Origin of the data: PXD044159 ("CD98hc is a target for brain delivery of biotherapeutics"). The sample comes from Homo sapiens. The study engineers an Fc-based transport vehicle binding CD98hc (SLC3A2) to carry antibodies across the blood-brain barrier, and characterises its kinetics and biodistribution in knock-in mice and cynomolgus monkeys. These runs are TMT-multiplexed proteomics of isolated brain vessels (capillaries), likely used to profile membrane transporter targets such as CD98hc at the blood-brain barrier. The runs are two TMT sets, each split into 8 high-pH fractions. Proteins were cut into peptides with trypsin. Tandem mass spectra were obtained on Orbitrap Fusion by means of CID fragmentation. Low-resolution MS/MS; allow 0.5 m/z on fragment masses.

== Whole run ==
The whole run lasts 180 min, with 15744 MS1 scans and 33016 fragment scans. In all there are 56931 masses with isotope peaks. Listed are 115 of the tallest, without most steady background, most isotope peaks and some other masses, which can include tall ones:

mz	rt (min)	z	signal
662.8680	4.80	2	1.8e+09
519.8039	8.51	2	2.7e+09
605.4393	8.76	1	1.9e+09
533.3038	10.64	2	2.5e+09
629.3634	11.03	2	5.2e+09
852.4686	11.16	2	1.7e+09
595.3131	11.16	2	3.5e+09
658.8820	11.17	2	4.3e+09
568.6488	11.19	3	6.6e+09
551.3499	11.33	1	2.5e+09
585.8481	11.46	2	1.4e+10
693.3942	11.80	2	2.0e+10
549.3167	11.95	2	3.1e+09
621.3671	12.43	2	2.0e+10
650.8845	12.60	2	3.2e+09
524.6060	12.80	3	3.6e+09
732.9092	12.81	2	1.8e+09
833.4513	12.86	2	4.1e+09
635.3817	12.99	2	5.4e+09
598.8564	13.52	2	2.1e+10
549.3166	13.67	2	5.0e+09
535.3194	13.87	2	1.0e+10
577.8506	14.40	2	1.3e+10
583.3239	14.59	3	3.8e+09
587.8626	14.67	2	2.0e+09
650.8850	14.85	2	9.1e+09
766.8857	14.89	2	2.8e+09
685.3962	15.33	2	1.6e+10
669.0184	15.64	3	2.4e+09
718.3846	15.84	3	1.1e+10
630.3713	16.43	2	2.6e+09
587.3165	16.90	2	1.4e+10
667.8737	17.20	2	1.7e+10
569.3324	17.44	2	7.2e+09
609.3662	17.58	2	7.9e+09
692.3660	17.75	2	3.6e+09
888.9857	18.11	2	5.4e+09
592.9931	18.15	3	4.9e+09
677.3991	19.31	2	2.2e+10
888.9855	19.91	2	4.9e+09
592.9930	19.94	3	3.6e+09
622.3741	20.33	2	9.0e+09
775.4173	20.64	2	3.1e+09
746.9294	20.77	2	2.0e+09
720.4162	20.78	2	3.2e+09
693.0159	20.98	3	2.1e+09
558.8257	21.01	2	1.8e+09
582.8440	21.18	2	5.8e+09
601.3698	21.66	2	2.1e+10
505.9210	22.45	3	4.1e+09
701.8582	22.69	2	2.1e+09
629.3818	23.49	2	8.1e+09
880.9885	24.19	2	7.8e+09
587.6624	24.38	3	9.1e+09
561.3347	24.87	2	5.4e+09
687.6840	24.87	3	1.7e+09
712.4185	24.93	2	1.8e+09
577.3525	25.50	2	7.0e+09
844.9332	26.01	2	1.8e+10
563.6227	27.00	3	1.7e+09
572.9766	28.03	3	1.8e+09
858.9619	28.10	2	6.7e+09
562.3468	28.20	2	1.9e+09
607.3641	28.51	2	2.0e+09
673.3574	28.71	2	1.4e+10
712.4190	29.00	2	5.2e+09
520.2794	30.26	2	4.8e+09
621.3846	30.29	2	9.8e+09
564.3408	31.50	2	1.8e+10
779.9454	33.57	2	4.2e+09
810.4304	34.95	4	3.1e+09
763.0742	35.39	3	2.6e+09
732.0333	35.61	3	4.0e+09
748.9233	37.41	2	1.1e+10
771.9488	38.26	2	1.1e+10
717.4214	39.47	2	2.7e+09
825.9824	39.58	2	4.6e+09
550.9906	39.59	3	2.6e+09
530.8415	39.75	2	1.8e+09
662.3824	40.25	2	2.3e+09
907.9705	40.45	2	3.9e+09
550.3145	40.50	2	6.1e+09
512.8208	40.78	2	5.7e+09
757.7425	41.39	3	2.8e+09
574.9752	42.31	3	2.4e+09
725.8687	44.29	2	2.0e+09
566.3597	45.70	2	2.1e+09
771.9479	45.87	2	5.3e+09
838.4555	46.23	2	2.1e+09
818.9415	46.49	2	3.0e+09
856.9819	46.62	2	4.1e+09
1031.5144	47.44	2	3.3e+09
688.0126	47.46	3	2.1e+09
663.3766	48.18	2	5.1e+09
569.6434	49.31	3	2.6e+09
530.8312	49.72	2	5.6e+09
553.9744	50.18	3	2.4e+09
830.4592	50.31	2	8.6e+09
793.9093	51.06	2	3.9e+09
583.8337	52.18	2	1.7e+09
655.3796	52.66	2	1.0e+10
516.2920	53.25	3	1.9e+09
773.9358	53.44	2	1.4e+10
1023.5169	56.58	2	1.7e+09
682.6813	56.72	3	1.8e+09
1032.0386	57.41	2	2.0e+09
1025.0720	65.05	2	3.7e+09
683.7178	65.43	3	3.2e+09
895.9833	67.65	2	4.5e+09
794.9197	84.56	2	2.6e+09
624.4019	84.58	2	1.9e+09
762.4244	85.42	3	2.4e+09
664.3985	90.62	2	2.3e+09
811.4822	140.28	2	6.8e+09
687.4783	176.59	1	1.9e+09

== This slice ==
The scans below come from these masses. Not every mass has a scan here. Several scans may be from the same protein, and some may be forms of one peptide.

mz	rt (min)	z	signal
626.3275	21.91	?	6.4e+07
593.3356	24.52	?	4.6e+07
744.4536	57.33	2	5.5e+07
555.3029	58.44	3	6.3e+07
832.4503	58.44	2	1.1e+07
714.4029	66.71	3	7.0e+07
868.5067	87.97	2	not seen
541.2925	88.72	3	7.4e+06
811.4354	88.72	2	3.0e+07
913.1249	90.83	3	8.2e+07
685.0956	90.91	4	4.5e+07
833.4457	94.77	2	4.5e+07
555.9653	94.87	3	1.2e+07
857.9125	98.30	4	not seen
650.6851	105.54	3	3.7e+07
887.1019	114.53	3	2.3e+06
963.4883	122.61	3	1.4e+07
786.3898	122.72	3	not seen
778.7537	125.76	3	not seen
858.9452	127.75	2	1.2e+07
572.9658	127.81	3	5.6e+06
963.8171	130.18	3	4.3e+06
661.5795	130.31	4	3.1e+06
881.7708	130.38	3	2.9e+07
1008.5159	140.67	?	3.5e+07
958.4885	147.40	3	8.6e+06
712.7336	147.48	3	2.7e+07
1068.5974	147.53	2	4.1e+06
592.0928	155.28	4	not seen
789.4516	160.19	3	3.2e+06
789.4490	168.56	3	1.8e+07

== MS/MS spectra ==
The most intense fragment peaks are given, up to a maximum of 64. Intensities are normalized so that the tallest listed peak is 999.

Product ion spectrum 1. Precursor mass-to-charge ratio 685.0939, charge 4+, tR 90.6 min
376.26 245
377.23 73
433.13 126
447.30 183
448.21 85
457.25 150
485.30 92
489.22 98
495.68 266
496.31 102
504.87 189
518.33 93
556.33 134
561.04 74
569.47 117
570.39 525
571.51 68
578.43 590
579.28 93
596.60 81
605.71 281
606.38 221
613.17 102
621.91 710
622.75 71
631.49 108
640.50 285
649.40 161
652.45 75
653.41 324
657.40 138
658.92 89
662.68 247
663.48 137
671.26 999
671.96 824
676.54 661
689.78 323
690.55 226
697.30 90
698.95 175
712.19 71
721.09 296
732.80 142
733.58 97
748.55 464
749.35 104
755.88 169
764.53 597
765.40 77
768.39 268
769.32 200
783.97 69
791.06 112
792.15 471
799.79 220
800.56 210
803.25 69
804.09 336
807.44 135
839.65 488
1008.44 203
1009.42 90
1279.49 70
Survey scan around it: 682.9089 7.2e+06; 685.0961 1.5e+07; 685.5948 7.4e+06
Peak labels: 376.26 -> y1+, 662.68 -> y4+, 578.43 -> y8++, 621.91 -> y9++, 721.09 -> y11++, 764.53 -> y12++, 596.60 -> y15+++, 804.09 -> y21+++, 807.44 -> b5+, 1008.44 -> b8+, 649.40 -> b11++, 698.95 -> b12++, 748.55 -> b13++, 792.15 -> b14++, 712.19 -> y11-H2O++, 640.50 -> b11-H2O++, 799.79 -> y5+ or y13++, 377.23 -> y1+ M+1, 663.48 -> y4+ M+1, 1009.42 -> b8+ M+1
Call: [+229.1629]-VSYDLGSGMASVVSNQNHNDGK[+229.1629]
Chance of being right: 99%

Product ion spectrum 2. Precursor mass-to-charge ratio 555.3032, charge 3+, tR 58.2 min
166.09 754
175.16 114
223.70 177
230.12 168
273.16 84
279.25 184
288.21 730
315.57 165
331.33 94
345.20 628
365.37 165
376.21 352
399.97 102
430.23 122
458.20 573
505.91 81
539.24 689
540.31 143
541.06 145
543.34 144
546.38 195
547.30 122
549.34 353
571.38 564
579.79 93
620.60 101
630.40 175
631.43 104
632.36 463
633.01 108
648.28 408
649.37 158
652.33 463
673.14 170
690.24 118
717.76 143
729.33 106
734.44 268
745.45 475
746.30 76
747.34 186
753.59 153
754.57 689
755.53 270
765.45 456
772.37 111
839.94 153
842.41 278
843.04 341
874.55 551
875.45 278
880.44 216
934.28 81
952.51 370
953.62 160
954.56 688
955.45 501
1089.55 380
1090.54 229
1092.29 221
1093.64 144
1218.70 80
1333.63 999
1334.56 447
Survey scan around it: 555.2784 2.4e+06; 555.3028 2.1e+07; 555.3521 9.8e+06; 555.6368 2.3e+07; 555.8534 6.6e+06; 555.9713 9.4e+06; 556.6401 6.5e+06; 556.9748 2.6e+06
Peak labels: 175.16 -> y1+, 331.33 -> y2+, 166.09 -> y2++, 223.70 -> y3++, 288.21 -> y4++, 690.24 -> y5+, 633.01 -> y10++, 648.28 -> b4+, 747.34 -> b5+, 1089.55 -> b8+, 1218.70 -> b9+, 1333.63 -> b10+, 745.45 -> b11++, 673.14 -> y5-NH3+, 630.40 -> b4-H2O+, 729.33 -> b5-H2O+, 549.34 -> p-H2O+++, 649.37 -> b4+ M+1, 1090.54 -> b8+ M+1, 1334.56 -> b10+ M+1
Call: [+229.1629]-GIFTVQVDEN[+0.9840]RR
Chance of being right: 98%

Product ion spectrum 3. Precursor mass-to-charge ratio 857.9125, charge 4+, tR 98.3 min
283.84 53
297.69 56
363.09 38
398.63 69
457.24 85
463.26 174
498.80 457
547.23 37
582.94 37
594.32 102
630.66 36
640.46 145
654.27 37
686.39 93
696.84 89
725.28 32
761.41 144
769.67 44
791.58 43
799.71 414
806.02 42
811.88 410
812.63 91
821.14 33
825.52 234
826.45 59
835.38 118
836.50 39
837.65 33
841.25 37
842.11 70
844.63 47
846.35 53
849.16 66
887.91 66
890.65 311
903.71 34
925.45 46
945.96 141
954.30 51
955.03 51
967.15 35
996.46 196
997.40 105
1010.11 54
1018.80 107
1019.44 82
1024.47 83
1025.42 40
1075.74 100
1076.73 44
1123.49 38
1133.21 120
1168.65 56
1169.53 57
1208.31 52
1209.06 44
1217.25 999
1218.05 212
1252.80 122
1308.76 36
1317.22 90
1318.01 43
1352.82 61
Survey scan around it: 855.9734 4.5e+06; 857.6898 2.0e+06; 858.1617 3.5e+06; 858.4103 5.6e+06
Peak labels: 1024.47 -> y9+, 1123.49 -> y10+, 791.58 -> y14++, 842.11 -> y15++, 890.65 -> y16++, 1018.80 -> y18++, 1075.74 -> y19++, 1133.21 -> y20++, 1168.65 -> y21++, 1217.25 -> y22++, 811.88 -> y22+++, 1252.80 -> y23++, 835.38 -> y23+++, 1317.22 -> y24++, 1352.82 -> y25++, 457.24 -> b2+, 594.32 -> b3+, 297.69 -> b3++, 725.28 -> b4+, 925.45 -> b6+, 463.26 -> b6++, 996.46 -> b7+, 498.80 -> b7++, 547.23 -> b8++, 582.94 -> b9++, 640.46 -> b10++, 696.84 -> b11++, 761.41 -> b12++, 825.52 -> b13++, 997.40 -> b7+ M+1, 1025.42 -> y9+ M+1
Call: [+229.1629]-NLHMAEAPADLEQPTSSFHVGTC[+57.0215]FANAQR
Chance of being right: 99%

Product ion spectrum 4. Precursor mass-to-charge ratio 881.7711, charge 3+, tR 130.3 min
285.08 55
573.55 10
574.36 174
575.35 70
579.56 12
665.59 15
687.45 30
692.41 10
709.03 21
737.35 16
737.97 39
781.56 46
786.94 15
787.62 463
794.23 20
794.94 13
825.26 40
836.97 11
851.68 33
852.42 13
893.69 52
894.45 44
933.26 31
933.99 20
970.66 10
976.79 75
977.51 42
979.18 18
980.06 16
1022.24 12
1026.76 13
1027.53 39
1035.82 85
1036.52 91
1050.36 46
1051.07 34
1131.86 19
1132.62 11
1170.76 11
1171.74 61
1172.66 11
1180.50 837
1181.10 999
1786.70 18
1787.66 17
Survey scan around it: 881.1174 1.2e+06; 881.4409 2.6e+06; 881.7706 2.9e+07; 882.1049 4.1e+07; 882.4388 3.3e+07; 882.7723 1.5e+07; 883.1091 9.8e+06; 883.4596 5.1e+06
Peak labels: 574.36 -> y3+, 687.45 -> y4+, 709.03 -> y11++, 851.68 -> y14++, 933.26 -> y15++, 976.79 -> y16++, 1050.36 -> y17++, 1180.50 -> y19++, 285.08 -> b3+, 1035.82 -> b19++, 575.35 -> y3+ M+1
Call: NGLPYFSYDLGSGDTHTMIPTK[+229.1629]
Chance of being right: 99%

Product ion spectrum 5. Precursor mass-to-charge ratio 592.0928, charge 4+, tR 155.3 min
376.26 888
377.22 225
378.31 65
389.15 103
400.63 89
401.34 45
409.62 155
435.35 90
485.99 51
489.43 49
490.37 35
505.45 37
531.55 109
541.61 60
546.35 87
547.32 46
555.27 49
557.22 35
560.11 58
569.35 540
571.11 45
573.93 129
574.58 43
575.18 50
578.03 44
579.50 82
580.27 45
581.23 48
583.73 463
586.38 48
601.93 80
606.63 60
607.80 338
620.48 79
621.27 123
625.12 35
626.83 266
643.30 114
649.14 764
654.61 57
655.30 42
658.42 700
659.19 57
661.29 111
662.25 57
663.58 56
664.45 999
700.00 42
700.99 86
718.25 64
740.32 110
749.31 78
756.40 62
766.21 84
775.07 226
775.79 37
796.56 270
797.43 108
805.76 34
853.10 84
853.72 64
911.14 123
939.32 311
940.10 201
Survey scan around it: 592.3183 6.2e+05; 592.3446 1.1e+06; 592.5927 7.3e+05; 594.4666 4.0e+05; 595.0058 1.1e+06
Peak labels: 376.26 -> y1+, 489.43 -> y2+, 546.35 -> y3+, 661.29 -> y4+, 557.22 -> b3+, 853.10 -> b13++, 939.32 -> b15++, 643.30 -> y4-H2O+, 796.56 -> b12++ or y12-H2O++, 377.22 -> y1+ M+1, 662.25 -> y4+ M+1
Call: [+229.1629]-DVLAQITELHQNLDGLK[+229.1629]
Chance of being right: 99%

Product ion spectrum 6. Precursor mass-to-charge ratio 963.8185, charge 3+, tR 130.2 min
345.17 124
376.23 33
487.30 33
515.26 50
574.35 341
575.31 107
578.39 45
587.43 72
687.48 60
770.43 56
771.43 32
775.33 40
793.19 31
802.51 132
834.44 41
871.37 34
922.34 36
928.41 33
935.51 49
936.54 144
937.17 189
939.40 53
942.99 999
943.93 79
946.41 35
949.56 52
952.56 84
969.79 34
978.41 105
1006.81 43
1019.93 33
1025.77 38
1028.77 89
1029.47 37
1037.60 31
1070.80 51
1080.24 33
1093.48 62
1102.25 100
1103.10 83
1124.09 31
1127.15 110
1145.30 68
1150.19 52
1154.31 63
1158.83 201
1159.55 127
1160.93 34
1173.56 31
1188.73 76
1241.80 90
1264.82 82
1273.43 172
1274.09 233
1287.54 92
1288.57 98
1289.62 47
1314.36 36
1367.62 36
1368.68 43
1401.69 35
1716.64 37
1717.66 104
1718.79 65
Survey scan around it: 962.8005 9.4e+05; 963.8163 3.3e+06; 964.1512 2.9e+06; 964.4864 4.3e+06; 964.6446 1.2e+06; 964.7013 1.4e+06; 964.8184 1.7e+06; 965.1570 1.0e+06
Compared with scan 4, the neutral mass is about 246.14 Da heavier. Shared peaks include that scan's y3+ and y4+. Moved by the same mass, divided by the ion's charge: that scan's b19++ to 1158.83.
Peak labels: 376.23 -> y1+, 574.35 -> y3+, 687.48 -> y4+, 834.44 -> y5+, 935.51 -> y6+, 1173.56 -> y8+, 587.43 -> y8++, 1288.57 -> y9+, 1717.66 -> y14+, 1273.43 -> y21++, 345.17 -> b1+, 515.26 -> b3+, 775.33 -> b5+, 922.34 -> b6+, 1287.54 -> b9+, 1716.64 -> b14+, 978.41 -> b16++, 1028.77 -> b17++, 1102.25 -> b18++, 1158.83 -> b19++, 487.30 -> a3+, 575.31 -> y3+ M+1, 1289.62 -> y9+ M+1, 1718.79 -> y14+ M+1
Call: [+229.1629]-N[+0.9840]GLPYFSYDLGSGDTHTM[+15.9949]IPTK[+229.1629]
Chance of being right: 95%

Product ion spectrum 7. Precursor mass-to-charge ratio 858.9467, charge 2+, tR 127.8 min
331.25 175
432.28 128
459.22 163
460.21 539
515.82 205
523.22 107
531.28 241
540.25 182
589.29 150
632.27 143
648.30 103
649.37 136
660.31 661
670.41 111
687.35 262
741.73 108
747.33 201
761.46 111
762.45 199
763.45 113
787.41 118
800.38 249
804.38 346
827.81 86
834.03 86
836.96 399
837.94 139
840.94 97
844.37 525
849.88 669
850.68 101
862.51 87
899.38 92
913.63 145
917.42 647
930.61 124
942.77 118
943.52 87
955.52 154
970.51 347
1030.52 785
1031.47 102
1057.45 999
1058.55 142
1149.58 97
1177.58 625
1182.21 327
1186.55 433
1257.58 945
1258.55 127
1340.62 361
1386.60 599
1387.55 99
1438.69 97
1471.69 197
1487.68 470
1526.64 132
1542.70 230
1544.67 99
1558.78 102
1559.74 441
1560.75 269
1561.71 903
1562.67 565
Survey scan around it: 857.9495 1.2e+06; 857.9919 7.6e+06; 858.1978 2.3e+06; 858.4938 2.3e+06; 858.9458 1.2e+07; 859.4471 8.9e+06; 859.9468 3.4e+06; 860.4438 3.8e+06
Peak labels: 540.25 -> y4+, 687.35 -> y5+, 800.38 -> y6+, 970.51 -> y8+, 1057.45 -> y9+, 1186.55 -> y10+, 1257.58 -> y11+, 1386.60 -> y12+, 331.25 -> b1+, 460.21 -> b2+, 531.28 -> b3+, 660.31 -> b4+, 747.33 -> b5+, 804.38 -> b6+, 917.42 -> b7+, 1030.52 -> b8+, 1177.58 -> b9+, 1340.62 -> b10+, 1471.69 -> b11+, 1542.70 -> b12+, 523.22 -> y4-NH3+, 899.38 -> b7-H2O+, 432.28 -> a2+, 632.27 -> a4+, 1149.58 -> a9+, 849.88 -> p-H2O++, 1031.47 -> b8+ M+1, 1058.55 -> y9+ M+1, 1258.55 -> y11+ M+1, 1387.55 -> y12+ M+1
Call: [+229.1629]-TEAESGLLFYMAR
Chance of being right: 99%

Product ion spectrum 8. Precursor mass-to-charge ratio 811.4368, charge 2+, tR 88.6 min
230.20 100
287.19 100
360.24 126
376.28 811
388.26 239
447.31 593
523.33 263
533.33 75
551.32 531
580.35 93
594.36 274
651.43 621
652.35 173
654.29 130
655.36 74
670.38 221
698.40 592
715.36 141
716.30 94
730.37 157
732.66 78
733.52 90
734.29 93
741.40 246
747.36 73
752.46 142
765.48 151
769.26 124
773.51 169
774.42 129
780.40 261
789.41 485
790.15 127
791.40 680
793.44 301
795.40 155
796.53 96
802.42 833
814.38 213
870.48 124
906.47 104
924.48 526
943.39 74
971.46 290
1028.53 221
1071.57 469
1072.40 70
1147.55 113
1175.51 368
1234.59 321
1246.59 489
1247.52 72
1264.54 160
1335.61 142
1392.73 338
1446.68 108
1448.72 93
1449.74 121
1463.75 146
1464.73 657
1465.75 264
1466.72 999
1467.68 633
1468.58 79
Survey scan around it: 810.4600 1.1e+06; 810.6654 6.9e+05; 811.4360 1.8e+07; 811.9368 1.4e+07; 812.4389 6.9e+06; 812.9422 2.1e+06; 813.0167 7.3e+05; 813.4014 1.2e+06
Peak labels: 376.28 -> y1+, 447.31 -> y2+, 594.36 -> y3+, 651.43 -> y4+, 752.46 -> y5+, 924.48 -> y7+, 1071.57 -> y8+, 1234.59 -> y9+, 1335.61 -> y10+, 287.19 -> b1+, 388.26 -> b2+, 551.32 -> b3+, 698.40 -> b4+, 870.48 -> b6+, 971.46 -> b7+, 1028.53 -> b8+, 1175.51 -> b9+, 1246.59 -> b10+, 906.47 -> y7-H2O+, 533.33 -> b3-H2O+, 795.40 -> b5-H2O+, 360.24 -> a2+, 523.33 -> a3+, 670.38 -> a4+, 943.39 -> a7+, 1147.55 -> a9+, 802.42 -> p-H2O++, 652.35 -> y4+ M+1, 796.53 -> b5-H2O+ M+1, 1072.40 -> y8+ M+1, 1247.52 -> b10+ M+1
Call: [+229.1629]-GTYFDGTGFAK[+229.1629]
Chance of being right: 99%

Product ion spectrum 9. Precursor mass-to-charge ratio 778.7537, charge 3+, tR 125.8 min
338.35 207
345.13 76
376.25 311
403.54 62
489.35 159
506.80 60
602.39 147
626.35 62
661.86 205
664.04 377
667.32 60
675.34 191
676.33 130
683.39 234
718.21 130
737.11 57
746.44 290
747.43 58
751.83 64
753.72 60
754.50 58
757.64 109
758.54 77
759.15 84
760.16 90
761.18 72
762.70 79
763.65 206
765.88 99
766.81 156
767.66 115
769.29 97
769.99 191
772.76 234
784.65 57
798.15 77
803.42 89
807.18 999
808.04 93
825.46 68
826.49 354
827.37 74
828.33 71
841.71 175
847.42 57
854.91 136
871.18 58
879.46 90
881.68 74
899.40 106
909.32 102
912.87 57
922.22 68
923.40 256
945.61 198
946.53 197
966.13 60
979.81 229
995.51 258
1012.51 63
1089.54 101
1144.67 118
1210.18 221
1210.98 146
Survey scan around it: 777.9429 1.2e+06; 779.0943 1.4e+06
Peak labels: 376.25 -> y1+, 489.35 -> y2+, 626.35 -> y3+, 683.39 -> y4+, 899.40 -> y6+, 1012.51 -> y7+, 506.80 -> y7++, 803.42 -> y12++, 345.13 -> b1+, 661.86 -> b9++, 718.21 -> b10++, 769.29 -> b11++, 826.49 -> b12++, 854.91 -> b13++, 923.40 -> b14++, 664.04 -> y15+++ or y10++, 995.51 -> y15++ or y7-NH3+, 772.76 -> p-H2O+++
Call: [+229.1629]-DLRDFMSVELTDGHIK[+229.1629]
Chance of being right: 99%

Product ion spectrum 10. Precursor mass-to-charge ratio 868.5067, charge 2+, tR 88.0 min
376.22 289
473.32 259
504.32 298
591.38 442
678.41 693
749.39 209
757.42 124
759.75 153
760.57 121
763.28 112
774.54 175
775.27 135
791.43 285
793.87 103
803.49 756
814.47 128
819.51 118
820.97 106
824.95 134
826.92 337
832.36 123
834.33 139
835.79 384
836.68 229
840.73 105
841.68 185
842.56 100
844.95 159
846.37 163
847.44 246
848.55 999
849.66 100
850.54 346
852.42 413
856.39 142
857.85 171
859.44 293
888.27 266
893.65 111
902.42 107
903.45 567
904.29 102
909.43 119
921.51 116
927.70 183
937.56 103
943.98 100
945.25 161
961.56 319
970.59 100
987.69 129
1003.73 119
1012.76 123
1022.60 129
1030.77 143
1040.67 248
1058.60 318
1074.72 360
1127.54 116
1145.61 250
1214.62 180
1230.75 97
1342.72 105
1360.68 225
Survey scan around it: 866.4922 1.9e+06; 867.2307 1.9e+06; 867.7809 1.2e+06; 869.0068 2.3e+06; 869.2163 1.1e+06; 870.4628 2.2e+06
Peak labels: 376.22 -> y1+, 504.32 -> y2+, 591.38 -> y3+, 678.41 -> y4+, 791.43 -> y5+, 848.55 -> y6+, 961.56 -> y7+, 1074.72 -> y8+, 1230.75 -> y10+, 775.27 -> b8+, 1058.60 -> b11+, 1145.61 -> b12+, 1360.68 -> b14+, 757.42 -> b8-H2O+, 1040.67 -> b11-H2O+, 1127.54 -> b12-H2O+, 1214.62 -> b13-H2O+, 1342.72 -> b14-H2O+, 859.44 -> p-H2O++, 849.66 -> y6+ M+1
Call: TTTTTGVLLGISSQK[+229.1629]
Chance of being right: 99%

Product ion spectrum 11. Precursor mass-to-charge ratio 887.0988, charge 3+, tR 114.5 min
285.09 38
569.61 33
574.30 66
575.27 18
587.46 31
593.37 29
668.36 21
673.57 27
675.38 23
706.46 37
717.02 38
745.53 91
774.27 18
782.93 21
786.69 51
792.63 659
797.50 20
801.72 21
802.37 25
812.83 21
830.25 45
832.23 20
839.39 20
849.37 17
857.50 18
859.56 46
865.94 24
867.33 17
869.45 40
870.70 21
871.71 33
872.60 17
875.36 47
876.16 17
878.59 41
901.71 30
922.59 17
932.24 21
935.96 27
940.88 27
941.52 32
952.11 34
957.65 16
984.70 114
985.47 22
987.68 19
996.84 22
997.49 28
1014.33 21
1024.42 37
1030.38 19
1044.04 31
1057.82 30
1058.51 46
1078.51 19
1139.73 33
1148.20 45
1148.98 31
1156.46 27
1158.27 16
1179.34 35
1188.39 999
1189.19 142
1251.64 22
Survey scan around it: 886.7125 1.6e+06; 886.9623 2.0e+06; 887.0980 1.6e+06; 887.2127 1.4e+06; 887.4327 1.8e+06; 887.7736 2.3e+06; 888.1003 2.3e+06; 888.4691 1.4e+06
Relative to scan 4, this peptide measures about 15.98 Da heavier. The peaks in common include scan 4's b3+ and y3+. Moved by the same mass, divided by the ion's charge: that scan's y11++ to 717.02, y14++ to 859.56, y15++ to 940.88, y16++ to 984.70, y19++ to 1188.39.
Peak labels: 574.30 -> y3+, 717.02 -> y11++, 745.53 -> y12++, 859.56 -> y14++, 940.88 -> y15++, 984.70 -> y16++, 1139.73 -> y18++, 1188.39 -> y19++, 792.63 -> y19+++, 285.09 -> b3+, 675.38 -> b6-NH3+, 575.27 -> y3+ M+1
Call: NGLPYFSYDLGSGDTHTM[+15.9949]IPTK[+229.1629]
Chance of being right: 95%

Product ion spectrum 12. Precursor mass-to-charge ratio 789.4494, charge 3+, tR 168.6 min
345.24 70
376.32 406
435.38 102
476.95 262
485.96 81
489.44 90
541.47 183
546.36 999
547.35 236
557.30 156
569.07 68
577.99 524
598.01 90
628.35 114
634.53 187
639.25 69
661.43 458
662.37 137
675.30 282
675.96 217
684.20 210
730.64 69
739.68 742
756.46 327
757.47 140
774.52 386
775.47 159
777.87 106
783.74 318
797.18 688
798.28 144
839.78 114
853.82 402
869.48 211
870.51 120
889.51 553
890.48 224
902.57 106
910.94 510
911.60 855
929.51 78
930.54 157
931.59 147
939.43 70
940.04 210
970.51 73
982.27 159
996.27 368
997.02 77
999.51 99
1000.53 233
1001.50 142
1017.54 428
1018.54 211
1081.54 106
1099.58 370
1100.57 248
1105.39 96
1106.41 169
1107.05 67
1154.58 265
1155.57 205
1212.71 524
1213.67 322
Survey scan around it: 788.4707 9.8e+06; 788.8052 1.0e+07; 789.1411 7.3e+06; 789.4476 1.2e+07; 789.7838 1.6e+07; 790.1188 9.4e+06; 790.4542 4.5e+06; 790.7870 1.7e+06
Compared with scan 5, this peptide measures about 0.98 Da heavier. Recurring here: that scan's b3+, b15++, y1+, y2+, y3+ and y4+.
Peak labels: 376.32 -> y1+, 489.44 -> y2+, 546.36 -> y3+, 661.43 -> y4+, 774.52 -> y5+, 889.51 -> y6+, 1017.54 -> y7+, 1154.58 -> y8+, 577.99 -> y8++, 634.53 -> y9++, 345.24 -> b1+, 557.30 -> b3+, 628.35 -> b4+, 756.46 -> b5+, 869.48 -> b6+, 970.51 -> b7+, 485.96 -> b7++, 1099.58 -> b8+, 1212.71 -> b9+, 675.30 -> b10++, 739.68 -> b11++, 797.18 -> b12++, 853.82 -> b13++, 910.94 -> b14++, 939.43 -> b15++, 996.27 -> b16++, 1000.53 -> y7-NH3+, 541.47 -> b8-H2O++, 730.64 -> b11-H2O++, 930.54 -> b15-H2O++, 598.01 -> b9-H2O++ or y14-H2O+++, 783.74 -> p-H2O+++, 547.35 -> y3+ M+1, 662.37 -> y4+ M+1, 775.47 -> y5+ M+1, 870.51 -> b6+ M+1, 890.48 -> y6+ M+1, 1001.50 -> y7-NH3+ M+1, 1018.54 -> y7+ M+1, 1100.57 -> b8+ M+1, 1155.57 -> y8+ M+1, 1213.67 -> b9+ M+1
Call: [+229.1629]-DVLAQITELHQN[+0.9840]LDGLK[+229.1629]
Chance of being right: 95%

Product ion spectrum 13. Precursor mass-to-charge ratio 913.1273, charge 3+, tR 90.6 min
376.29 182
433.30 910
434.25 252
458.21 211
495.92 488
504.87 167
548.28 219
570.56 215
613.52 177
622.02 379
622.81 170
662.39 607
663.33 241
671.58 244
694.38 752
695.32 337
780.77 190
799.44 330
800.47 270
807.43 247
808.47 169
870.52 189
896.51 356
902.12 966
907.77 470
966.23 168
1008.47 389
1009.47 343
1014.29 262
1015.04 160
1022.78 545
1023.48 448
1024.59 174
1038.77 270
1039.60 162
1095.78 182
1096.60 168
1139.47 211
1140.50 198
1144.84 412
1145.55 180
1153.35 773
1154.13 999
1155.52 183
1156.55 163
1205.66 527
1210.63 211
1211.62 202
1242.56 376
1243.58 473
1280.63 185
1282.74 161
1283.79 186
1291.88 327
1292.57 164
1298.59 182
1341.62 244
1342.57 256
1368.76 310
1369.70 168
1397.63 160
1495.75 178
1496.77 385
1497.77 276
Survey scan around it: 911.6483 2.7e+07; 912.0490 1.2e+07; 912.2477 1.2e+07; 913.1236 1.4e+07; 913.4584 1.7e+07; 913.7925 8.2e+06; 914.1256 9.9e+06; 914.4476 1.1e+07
Same neutral mass as scan 1, in a different charge state and at about the same time. The peaks in common include scan 1's b5+, b8+, y1+, y4+ and y9++.
Peak labels: 376.29 -> y1+, 433.30 -> y2+, 548.28 -> y3+, 662.39 -> y4+, 799.44 -> y5+, 1155.52 -> y8+, 1242.56 -> y9+, 622.02 -> y9++, 1341.62 -> y10+, 671.58 -> y10++, 966.23 -> y17++, 1022.78 -> y18++, 694.38 -> b4+, 807.43 -> b5+, 1008.47 -> b8+, 1139.47 -> b9+, 1210.63 -> b10+, 1495.75 -> b13+, 1038.77 -> b18++, 1095.78 -> b19++, 1153.35 -> b20++, 434.25 -> y2+ M+1, 663.33 -> y4+ M+1, 695.32 -> b4+ M+1, 1156.55 -> y8+ M+1, 1211.62 -> b10+ M+1, 1342.57 -> y10+ M+1
Call: [+229.1629]-VSYDLGSGMASVVSNQNHNDGK[+229.1629]
Chance of being right: 99%

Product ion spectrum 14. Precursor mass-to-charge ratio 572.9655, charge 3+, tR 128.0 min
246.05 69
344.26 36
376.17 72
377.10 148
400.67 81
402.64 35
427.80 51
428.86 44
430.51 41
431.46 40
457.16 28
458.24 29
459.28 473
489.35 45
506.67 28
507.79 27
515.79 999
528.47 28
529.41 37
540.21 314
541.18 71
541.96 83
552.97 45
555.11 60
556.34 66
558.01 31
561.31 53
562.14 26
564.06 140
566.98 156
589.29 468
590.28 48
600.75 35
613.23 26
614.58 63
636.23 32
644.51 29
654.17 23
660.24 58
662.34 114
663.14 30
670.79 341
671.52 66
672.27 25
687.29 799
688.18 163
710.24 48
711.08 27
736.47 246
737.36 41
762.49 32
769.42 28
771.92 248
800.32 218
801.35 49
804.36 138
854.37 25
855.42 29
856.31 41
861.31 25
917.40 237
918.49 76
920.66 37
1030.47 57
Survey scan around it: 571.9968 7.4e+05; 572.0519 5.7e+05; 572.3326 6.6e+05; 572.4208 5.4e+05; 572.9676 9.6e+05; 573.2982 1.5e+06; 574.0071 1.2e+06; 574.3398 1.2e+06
The same neutral mass as scan 7, at another charge and at about the same time. The peaks in common include scan 7's b4+, b6+, b7+, b8+, y4+, y5+ and y6+.
Peak labels: 246.05 -> y2+, 377.10 -> y3+, 540.21 -> y4+, 687.29 -> y5+, 800.32 -> y6+, 400.67 -> y6++, 457.16 -> y7++, 529.41 -> y9++, 660.24 -> b4+, 804.36 -> b6+, 402.64 -> b6++, 917.40 -> b7+, 459.28 -> b7++, 1030.47 -> b8+, 515.79 -> b8++, 589.29 -> b9++, 670.79 -> b10++, 736.47 -> b11++, 771.92 -> b12++, 662.34 -> b10-H2O++ or b10-NH3++, 566.98 -> p-H2O+++, 541.18 -> y4+ M+1, 688.18 -> y5+ M+1, 801.35 -> y6+ M+1, 918.49 -> b7+ M+1
Call: [+229.1629]-TEAESGLLFYMAR
Chance of being right: 99%

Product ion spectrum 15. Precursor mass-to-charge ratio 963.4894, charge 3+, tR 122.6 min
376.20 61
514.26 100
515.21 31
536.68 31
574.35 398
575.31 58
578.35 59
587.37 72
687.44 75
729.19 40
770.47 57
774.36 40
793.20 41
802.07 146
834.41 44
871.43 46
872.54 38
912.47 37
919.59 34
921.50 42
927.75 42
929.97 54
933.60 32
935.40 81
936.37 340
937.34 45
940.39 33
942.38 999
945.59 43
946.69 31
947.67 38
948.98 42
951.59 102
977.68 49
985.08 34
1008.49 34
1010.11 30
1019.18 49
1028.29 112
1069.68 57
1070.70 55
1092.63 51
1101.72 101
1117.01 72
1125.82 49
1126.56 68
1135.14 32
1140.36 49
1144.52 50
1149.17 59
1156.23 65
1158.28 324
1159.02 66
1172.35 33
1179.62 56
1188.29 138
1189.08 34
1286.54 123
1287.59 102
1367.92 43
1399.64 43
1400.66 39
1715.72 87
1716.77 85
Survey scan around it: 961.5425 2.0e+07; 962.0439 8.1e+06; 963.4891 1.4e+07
Relative to scan 11, the neutral mass is about 229.17 Da heavier. The peaks in common include scan 11's y3+ and y19++. Moved by the same mass: scan 11's b3+ to 514.26.
Peak labels: 376.20 -> y1+, 574.35 -> y3+, 687.44 -> y4+, 834.41 -> y5+, 935.40 -> y6+, 587.37 -> y8++, 802.07 -> y13++, 1188.29 -> y19++, 514.26 -> b3+, 774.36 -> b5+, 921.50 -> b6+, 1008.49 -> b7+, 1286.54 -> b9+, 1399.64 -> b10+, 1715.72 -> b14+, 1028.29 -> b17++, 1101.72 -> b18++, 1158.28 -> b19++, 515.21 -> b3+ M+1, 575.31 -> y3+ M+1, 1287.59 -> b9+ M+1, 1400.66 -> b10+ M+1, 1716.77 -> b14+ M+1
Call: [+229.1629]-NGLPYFSYDLGSGDTHTM[+15.9949]IPTK[+229.1629]
Chance of being right: 99%

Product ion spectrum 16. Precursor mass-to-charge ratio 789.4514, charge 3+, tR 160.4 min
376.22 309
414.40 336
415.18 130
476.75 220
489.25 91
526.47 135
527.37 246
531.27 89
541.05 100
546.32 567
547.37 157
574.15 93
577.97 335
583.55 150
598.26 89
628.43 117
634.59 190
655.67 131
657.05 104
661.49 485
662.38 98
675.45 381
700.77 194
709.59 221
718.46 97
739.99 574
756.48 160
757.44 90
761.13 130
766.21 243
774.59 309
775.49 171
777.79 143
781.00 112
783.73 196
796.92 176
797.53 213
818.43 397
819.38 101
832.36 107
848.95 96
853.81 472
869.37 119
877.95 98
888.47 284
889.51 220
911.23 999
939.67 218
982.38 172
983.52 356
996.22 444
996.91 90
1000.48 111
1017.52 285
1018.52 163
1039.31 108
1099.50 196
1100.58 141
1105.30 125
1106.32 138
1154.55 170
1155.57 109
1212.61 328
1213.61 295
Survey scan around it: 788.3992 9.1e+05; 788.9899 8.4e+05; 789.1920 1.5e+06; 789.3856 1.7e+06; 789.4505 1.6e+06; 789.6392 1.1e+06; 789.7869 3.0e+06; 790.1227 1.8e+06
Same precursor as scan 12, but 8 min earlier. A modification may sit on another residue here, which would move the fragments between the two sites. Recurring here: scan 12's y2+, y3+, y4+, y5+, y7+, y8+, y8++ and y9++.
Peak labels: 376.22 -> y1+, 489.25 -> y2+, 546.32 -> y3+, 661.49 -> y4+, 774.59 -> y5+, 888.47 -> y6+, 1017.52 -> y7+, 1154.55 -> y8+, 577.97 -> y8++, 634.59 -> y9++, 628.43 -> b4+, 1099.50 -> b8+, 1212.61 -> b9+, 675.45 -> b10++, 739.99 -> b11++, 853.81 -> b13++, 911.23 -> b14++, 939.67 -> b15++, 996.22 -> b16++, 1000.48 -> y7-NH3+, 756.48 -> b5+ or y5-H2O+, 796.92 -> b12++ or y12-H2O++, 783.73 -> p-H2O+++, 547.37 -> y3+ M+1, 662.38 -> y4+ M+1, 775.49 -> y5+ M+1, 1018.52 -> y7+ M+1, 1100.58 -> b8+ M+1, 1155.57 -> y8+ M+1, 1213.61 -> b9+ M+1
Call: [+229.1629]-DVLAQITELHQ[+0.9840]NLDGLK[+229.1629]
Chance of being right: 85%
Not ruled out: [+229.1629]-DVLAQITELHQN[+0.9840]LDGLK[+229.1629] (15%)
The fragments leave the site open.

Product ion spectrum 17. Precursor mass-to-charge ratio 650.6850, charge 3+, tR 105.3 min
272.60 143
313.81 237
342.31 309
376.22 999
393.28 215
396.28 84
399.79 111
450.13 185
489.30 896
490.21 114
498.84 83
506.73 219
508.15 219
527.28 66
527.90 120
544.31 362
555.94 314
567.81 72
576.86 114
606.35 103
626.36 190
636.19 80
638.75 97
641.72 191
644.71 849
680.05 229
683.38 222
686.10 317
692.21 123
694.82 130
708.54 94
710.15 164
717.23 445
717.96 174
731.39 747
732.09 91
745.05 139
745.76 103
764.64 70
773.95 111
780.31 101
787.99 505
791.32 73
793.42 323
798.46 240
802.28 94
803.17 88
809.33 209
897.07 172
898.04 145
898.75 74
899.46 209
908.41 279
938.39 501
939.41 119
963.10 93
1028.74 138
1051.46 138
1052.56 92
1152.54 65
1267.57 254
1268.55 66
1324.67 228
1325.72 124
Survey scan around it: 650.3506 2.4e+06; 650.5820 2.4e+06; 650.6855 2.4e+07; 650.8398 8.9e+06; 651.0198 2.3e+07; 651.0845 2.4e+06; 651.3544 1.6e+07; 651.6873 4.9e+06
Compared with scan 9, this peptide measures about 384.21 Da lighter. Shared peaks include that scan's y1+, y2+, y3+, y4+, y6+ and y7++. Shifted by that mass, divided by the ion's charge: that scan's b11++ to 576.86 (b8++ here), b14++ to 731.39 (b11++ here).
Peak labels: 376.22 -> y1+, 489.30 -> y2+, 626.36 -> y3+, 313.81 -> y3++, 683.38 -> y4+, 342.31 -> y4++, 798.46 -> y5+, 399.79 -> y5++, 899.46 -> y6+, 450.13 -> y6++, 506.73 -> y7++, 710.15 -> b4+, 809.33 -> b5+, 938.39 -> b6+, 1051.46 -> b7+, 1152.54 -> b8+, 576.86 -> b8++, 1267.57 -> b9+, 1324.67 -> b10+, 731.39 -> b11++, 787.99 -> b12++, 692.21 -> b4-H2O+, 791.32 -> b5-H2O+, 567.81 -> b8-H2O++, 644.71 -> p-H2O+++, 490.21 -> y2+ M+1, 939.41 -> b6+ M+1, 1052.56 -> b7+ M+1, 1268.55 -> b9+ M+1, 1325.72 -> b10+ M+1
Call: [+229.1629]-DFMSVELTDGHIK[+229.1629]
Chance of being right: 99%

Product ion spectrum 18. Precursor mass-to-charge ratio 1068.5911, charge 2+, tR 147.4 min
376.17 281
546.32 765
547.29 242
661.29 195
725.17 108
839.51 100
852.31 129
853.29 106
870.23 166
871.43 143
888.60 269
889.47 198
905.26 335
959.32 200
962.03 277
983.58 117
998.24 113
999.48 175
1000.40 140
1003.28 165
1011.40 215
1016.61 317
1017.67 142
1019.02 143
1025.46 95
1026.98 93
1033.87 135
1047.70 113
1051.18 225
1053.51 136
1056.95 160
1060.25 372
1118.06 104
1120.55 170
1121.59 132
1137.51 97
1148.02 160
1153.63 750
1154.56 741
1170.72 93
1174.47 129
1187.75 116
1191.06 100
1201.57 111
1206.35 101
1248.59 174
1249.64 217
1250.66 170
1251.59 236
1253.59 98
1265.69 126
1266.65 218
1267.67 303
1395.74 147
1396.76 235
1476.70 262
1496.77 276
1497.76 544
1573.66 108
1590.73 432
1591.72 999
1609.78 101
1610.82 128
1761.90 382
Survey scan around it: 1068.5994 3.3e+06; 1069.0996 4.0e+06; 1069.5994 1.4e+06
Compared with scan 5, this peptide measures about 229.17 Da lighter. The peaks in common include that scan's y1+, y3+ and y4+.
Peak labels: 376.17 -> y1+, 546.32 -> y3+, 661.29 -> y4+, 888.60 -> y6+, 1016.61 -> y7+, 1153.63 -> y8+, 1266.65 -> y9+, 1395.74 -> y10+, 1496.77 -> y11+, 1609.78 -> y12+, 905.26 -> y14++, 983.58 -> b9+, 1120.55 -> b10+, 1248.59 -> b11+, 1590.73 -> b14+, 999.48 -> y7-NH3+, 1249.64 -> y9-NH3+, 852.31 -> b8-H2O+, 1573.66 -> b14-NH3+, 547.29 -> y3+ M+1, 1000.40 -> y7-NH3+ M+1, 1017.67 -> y7+ M+1, 1121.59 -> b10+ M+1, 1250.66 -> y9-NH3+ M+1
Call: DVLAQITELHQNLDGLK[+229.1629]
Chance of being right: 99%

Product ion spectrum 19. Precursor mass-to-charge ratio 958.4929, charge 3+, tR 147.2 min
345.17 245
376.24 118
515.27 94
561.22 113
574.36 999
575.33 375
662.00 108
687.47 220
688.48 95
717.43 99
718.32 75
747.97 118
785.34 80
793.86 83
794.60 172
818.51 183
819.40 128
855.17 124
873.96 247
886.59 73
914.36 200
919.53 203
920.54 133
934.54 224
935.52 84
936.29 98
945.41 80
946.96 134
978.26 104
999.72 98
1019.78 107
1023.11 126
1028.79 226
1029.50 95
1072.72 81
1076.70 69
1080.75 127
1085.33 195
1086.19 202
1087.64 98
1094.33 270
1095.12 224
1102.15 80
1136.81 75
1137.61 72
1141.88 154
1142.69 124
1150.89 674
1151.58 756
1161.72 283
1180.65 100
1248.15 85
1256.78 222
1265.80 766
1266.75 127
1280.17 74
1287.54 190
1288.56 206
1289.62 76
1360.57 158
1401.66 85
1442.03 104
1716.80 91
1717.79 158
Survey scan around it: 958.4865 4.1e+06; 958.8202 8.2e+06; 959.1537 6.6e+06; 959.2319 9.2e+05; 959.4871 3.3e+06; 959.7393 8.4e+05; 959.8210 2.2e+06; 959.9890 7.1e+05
Relative to scan 6, this peptide measures about 15.98 Da lighter. Shared peaks include scan 6's b3+, b9+, b14+, b16++, b17++, y1+, y3+ and y4+. Shifted by that mass, divided by the ion's charge: scan 6's b18++ to 1094.33, b19++ to 1150.89, y5+ to 818.51, y6+ to 919.53.
Peak labels: 376.24 -> y1+, 574.36 -> y3+, 687.47 -> y4+, 818.51 -> y5+, 919.53 -> y6+, 793.86 -> y13++, 345.17 -> b1+, 515.27 -> b3+, 1287.54 -> b9+, 1716.80 -> b14+, 978.26 -> b16++, 1028.79 -> b17++, 1094.33 -> b18++, 1150.89 -> b19++, 575.33 -> y3+ M+1, 688.48 -> y4+ M+1, 920.54 -> y6+ M+1
Call: [+229.1629]-N[+0.9840]GLPYFSYDLGSGDTHTMIPTK[+229.1629]
Chance of being right: 80%
Not ruled out: other (20%)

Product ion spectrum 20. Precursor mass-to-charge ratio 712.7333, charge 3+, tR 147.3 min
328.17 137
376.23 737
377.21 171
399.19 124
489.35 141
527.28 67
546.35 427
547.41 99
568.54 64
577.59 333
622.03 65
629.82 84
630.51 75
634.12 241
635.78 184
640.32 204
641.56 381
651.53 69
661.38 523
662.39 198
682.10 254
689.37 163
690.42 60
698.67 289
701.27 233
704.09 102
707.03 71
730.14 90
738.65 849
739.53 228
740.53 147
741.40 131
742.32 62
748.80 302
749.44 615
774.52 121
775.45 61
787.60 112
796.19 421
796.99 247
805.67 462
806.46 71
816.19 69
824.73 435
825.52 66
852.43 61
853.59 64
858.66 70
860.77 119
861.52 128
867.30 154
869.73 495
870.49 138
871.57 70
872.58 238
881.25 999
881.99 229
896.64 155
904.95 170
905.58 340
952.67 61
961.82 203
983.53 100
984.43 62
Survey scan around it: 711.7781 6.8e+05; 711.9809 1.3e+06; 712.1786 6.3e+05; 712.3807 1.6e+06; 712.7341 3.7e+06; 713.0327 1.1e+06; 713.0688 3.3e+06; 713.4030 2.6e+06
Same neutral mass as scan 18, in a different charge state and at about the same time. The peaks in common include that scan's b9+, y1+, y3+, y4+ and y14++.
Peak labels: 376.23 -> y1+, 489.35 -> y2+, 546.35 -> y3+, 661.38 -> y4+, 774.52 -> y5+, 577.59 -> y8++, 634.12 -> y9++, 698.67 -> y10++, 748.80 -> y11++, 805.67 -> y12++, 869.73 -> y13++, 904.95 -> y14++, 961.82 -> y15++, 641.56 -> y15+++, 328.17 -> b3+, 399.19 -> b4+, 527.28 -> b5+, 640.32 -> b6+, 983.53 -> b9+, 682.10 -> b12++, 738.65 -> b13++, 796.19 -> b14++, 824.73 -> b15++, 881.25 -> b16++, 952.67 -> y15-H2O++, 852.43 -> b8-H2O+, 377.21 -> y1+ M+1, 547.41 -> y3+ M+1, 662.39 -> y4+ M+1, 775.45 -> y5+ M+1, 984.43 -> b9+ M+1
Call: DVLAQITELHQNLDGLK[+229.1629]
Chance of being right: 99%

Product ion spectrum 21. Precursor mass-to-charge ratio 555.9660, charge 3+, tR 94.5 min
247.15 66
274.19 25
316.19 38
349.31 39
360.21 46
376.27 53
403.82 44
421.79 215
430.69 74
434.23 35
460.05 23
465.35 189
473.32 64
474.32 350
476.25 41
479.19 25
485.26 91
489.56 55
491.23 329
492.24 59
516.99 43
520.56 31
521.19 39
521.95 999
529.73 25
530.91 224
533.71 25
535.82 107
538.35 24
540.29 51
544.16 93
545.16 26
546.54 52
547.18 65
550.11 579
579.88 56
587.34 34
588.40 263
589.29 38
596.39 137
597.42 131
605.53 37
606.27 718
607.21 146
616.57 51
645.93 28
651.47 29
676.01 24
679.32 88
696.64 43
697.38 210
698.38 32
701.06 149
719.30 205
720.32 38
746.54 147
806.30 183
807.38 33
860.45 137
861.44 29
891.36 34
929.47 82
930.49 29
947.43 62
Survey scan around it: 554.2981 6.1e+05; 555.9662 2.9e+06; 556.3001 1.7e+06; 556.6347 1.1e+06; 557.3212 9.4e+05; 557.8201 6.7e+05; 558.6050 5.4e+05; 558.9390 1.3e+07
Peak labels: 274.19 -> y2+, 434.23 -> y3+, 491.23 -> y4+, 606.27 -> y5+, 719.30 -> y6+, 360.21 -> y6++, 806.30 -> y7+, 403.82 -> y7++, 485.26 -> y8++, 535.82 -> y9++, 596.39 -> b4+, 697.38 -> b5+, 860.45 -> b6+, 430.69 -> b6++, 947.43 -> b7+, 474.32 -> b7++, 530.91 -> b8++, 588.40 -> b9++, 746.54 -> b12++, 679.32 -> b5-H2O+, 421.79 -> b6-H2O++, 929.47 -> b7-H2O+, 465.35 -> b7-H2O++, 521.95 -> b8-H2O++, 550.11 -> p-H2O+++, 492.24 -> y4+ M+1, 607.21 -> y5+ M+1, 698.38 -> b5+ M+1, 720.32 -> y6+ M+1, 807.38 -> y7+ M+1, 861.44 -> b6+ M+1, 930.49 -> b7-H2O+ M+1
Call: [+229.1629]-IGPVTYSIDGC[+57.0215]VR
Chance of being right: 99%

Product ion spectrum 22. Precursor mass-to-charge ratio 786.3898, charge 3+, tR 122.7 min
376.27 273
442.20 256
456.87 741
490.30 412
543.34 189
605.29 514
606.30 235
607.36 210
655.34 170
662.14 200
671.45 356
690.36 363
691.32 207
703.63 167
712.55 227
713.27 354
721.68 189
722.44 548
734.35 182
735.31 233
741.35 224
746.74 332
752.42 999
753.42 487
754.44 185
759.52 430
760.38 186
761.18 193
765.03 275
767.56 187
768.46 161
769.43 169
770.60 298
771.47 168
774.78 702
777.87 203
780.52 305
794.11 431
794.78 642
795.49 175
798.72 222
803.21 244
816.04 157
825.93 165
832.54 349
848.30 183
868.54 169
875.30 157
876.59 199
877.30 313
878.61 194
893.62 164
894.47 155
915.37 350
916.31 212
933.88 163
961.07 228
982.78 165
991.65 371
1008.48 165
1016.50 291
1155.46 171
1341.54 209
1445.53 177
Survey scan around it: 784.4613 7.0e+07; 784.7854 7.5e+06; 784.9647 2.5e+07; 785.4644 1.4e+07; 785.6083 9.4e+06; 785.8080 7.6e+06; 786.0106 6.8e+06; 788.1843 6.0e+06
Peak labels: 376.27 -> y1+, 490.30 -> y2+, 605.29 -> y3+, 752.42 -> y4+, 915.37 -> y5+, 1016.50 -> y6+, 442.20 -> b2+, 543.34 -> b3+, 690.36 -> b4+, 1008.48 -> b7+, 1155.46 -> b8+, 1341.54 -> b10+, 671.45 -> b10++, 721.68 -> b11++, 803.21 -> b12++, 877.30 -> b13++, 991.65 -> b15++, 734.35 -> y4-H2O+, 735.31 -> y4-NH3+, 780.52 -> p-H2O+++, 606.30 -> y3+ M+1, 691.32 -> b4+ M+1, 753.42 -> y4+ M+1, 916.31 -> y5+ M+1
Call: [+229.1629]-VITFTGC[+57.0215]M[+15.9949]GETYFDNK[+229.1629]
Chance of being right: 99%

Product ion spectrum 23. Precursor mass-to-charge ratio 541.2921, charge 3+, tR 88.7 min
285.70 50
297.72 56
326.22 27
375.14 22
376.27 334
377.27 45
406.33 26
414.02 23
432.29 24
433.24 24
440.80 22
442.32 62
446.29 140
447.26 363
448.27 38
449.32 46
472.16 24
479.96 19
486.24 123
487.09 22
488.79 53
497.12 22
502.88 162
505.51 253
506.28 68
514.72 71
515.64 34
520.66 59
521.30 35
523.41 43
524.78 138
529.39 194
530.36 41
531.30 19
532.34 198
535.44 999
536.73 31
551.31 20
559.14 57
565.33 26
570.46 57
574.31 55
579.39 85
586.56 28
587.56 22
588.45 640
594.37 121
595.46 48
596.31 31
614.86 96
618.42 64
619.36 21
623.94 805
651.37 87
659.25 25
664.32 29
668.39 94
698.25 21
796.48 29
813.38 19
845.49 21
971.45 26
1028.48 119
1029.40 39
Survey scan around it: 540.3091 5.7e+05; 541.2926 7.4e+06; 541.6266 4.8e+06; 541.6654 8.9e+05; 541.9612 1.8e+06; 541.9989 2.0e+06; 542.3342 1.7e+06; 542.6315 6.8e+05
The same neutral mass as scan 8, at another charge and at about the same time. The peaks in common include scan 8's b3+, b7+, b8+, y1+, y2+, y3+ and y4+.
Peak labels: 376.27 -> y1+, 447.26 -> y2+, 594.37 -> y3+, 651.37 -> y4+, 668.39 -> y10++, 551.31 -> b3+, 813.38 -> b5+, 971.45 -> b7+, 486.24 -> b7++, 1028.48 -> b8+, 514.72 -> b8++, 588.45 -> b9++, 623.94 -> b10++, 579.39 -> b9-H2O++, 614.86 -> b10-H2O++, 535.44 -> p-H2O+++, 377.27 -> y1+ M+1, 448.27 -> y2+ M+1, 595.46 -> y3+ M+1, 1029.40 -> b8+ M+1
Call: [+229.1629]-GTYFDGTGFAK[+229.1629]
Chance of being right: 99%

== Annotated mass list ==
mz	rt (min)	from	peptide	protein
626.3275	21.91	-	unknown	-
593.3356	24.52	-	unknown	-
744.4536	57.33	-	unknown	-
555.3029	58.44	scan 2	[+229.1629]-GIFTVQVDEN[+0.9840]RR	LAMA2
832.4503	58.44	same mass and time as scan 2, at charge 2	[+229.1629]-GIFTVQVDEN[+0.9840]RR	LAMA2
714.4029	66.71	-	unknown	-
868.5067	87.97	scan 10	TTTTTGVLLGISSQK[+229.1629]	LAMA2
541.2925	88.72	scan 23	[+229.1629]-GTYFDGTGFAK[+229.1629]	LAMA2
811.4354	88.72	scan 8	[+229.1629]-GTYFDGTGFAK[+229.1629]	LAMA2
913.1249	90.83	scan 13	[+229.1629]-VSYDLGSGMASVVSNQNHNDGK[+229.1629]	LAMA2
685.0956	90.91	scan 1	[+229.1629]-VSYDLGSGMASVVSNQNHNDGK[+229.1629]	LAMA2
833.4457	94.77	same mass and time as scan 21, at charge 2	[+229.1629]-IGPVTYSIDGC[+57.0215]VR	LAMA2
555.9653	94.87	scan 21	[+229.1629]-IGPVTYSIDGC[+57.0215]VR	LAMA2
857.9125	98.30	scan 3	[+229.1629]-NLHMAEAPADLEQPTSSFHVGTC[+57.0215]FANAQR	LAMA2
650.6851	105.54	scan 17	[+229.1629]-DFMSVELTDGHIK[+229.1629]	LAMA2
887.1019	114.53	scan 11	NGLPYFSYDLGSGDTHTM[+15.9949]IPTK[+229.1629]	LAMA2
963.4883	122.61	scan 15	[+229.1629]-NGLPYFSYDLGSGDTHTM[+15.9949]IPTK[+229.1629]	LAMA2
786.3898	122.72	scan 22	[+229.1629]-VITFTGC[+57.0215]M[+15.9949]GETYFDNK[+229.1629]	LAMA2
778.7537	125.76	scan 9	[+229.1629]-DLRDFMSVELTDGHIK[+229.1629]	LAMA2
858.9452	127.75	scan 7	[+229.1629]-TEAESGLLFYMAR	LAMA2
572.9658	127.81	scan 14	[+229.1629]-TEAESGLLFYMAR	LAMA2
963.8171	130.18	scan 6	[+229.1629]-N[+0.9840]GLPYFSYDLGSGDTHTM[+15.9949]IPTK[+229.1629]	LAMA2
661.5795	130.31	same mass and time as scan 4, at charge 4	NGLPYFSYDLGSGDTHTMIPTK[+229.1629]	LAMA2
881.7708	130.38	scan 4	NGLPYFSYDLGSGDTHTMIPTK[+229.1629]	LAMA2
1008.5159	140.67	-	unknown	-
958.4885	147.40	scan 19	[+229.1629]-N[+0.9840]GLPYFSYDLGSGDTHTMIPTK[+229.1629] (uncertain)	LAMA2, if the peptide is right
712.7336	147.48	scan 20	DVLAQITELHQNLDGLK[+229.1629]	LAMA2
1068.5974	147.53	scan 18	DVLAQITELHQNLDGLK[+229.1629]	LAMA2
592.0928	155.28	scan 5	[+229.1629]-DVLAQITELHQNLDGLK[+229.1629]	LAMA2
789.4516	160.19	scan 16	[+229.1629]-DVLAQITELHQ[+0.9840]NLDGLK[+229.1629] (site uncertain)	LAMA2
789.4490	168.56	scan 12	[+229.1629]-DVLAQITELHQN[+0.9840]LDGLK[+229.1629]	LAMA2

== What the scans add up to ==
- Scans 1, 2, 3, 4, 5, 6, 7, 8, 9, 10, 11, 12, 13, 14, 15, 16, 17, 18, 20, 21, 22 and 23: 12 peptides of Laminin subunit alpha-2 (LAMA2, P24043). These scans cover residues 2050-2066, 2296-2311, 2384-2421, 2633-2644, 2795-2807, 2820-2841, 2899-2951 and 2970-2984 of its 3122 residues. Scan 19 may belong here too.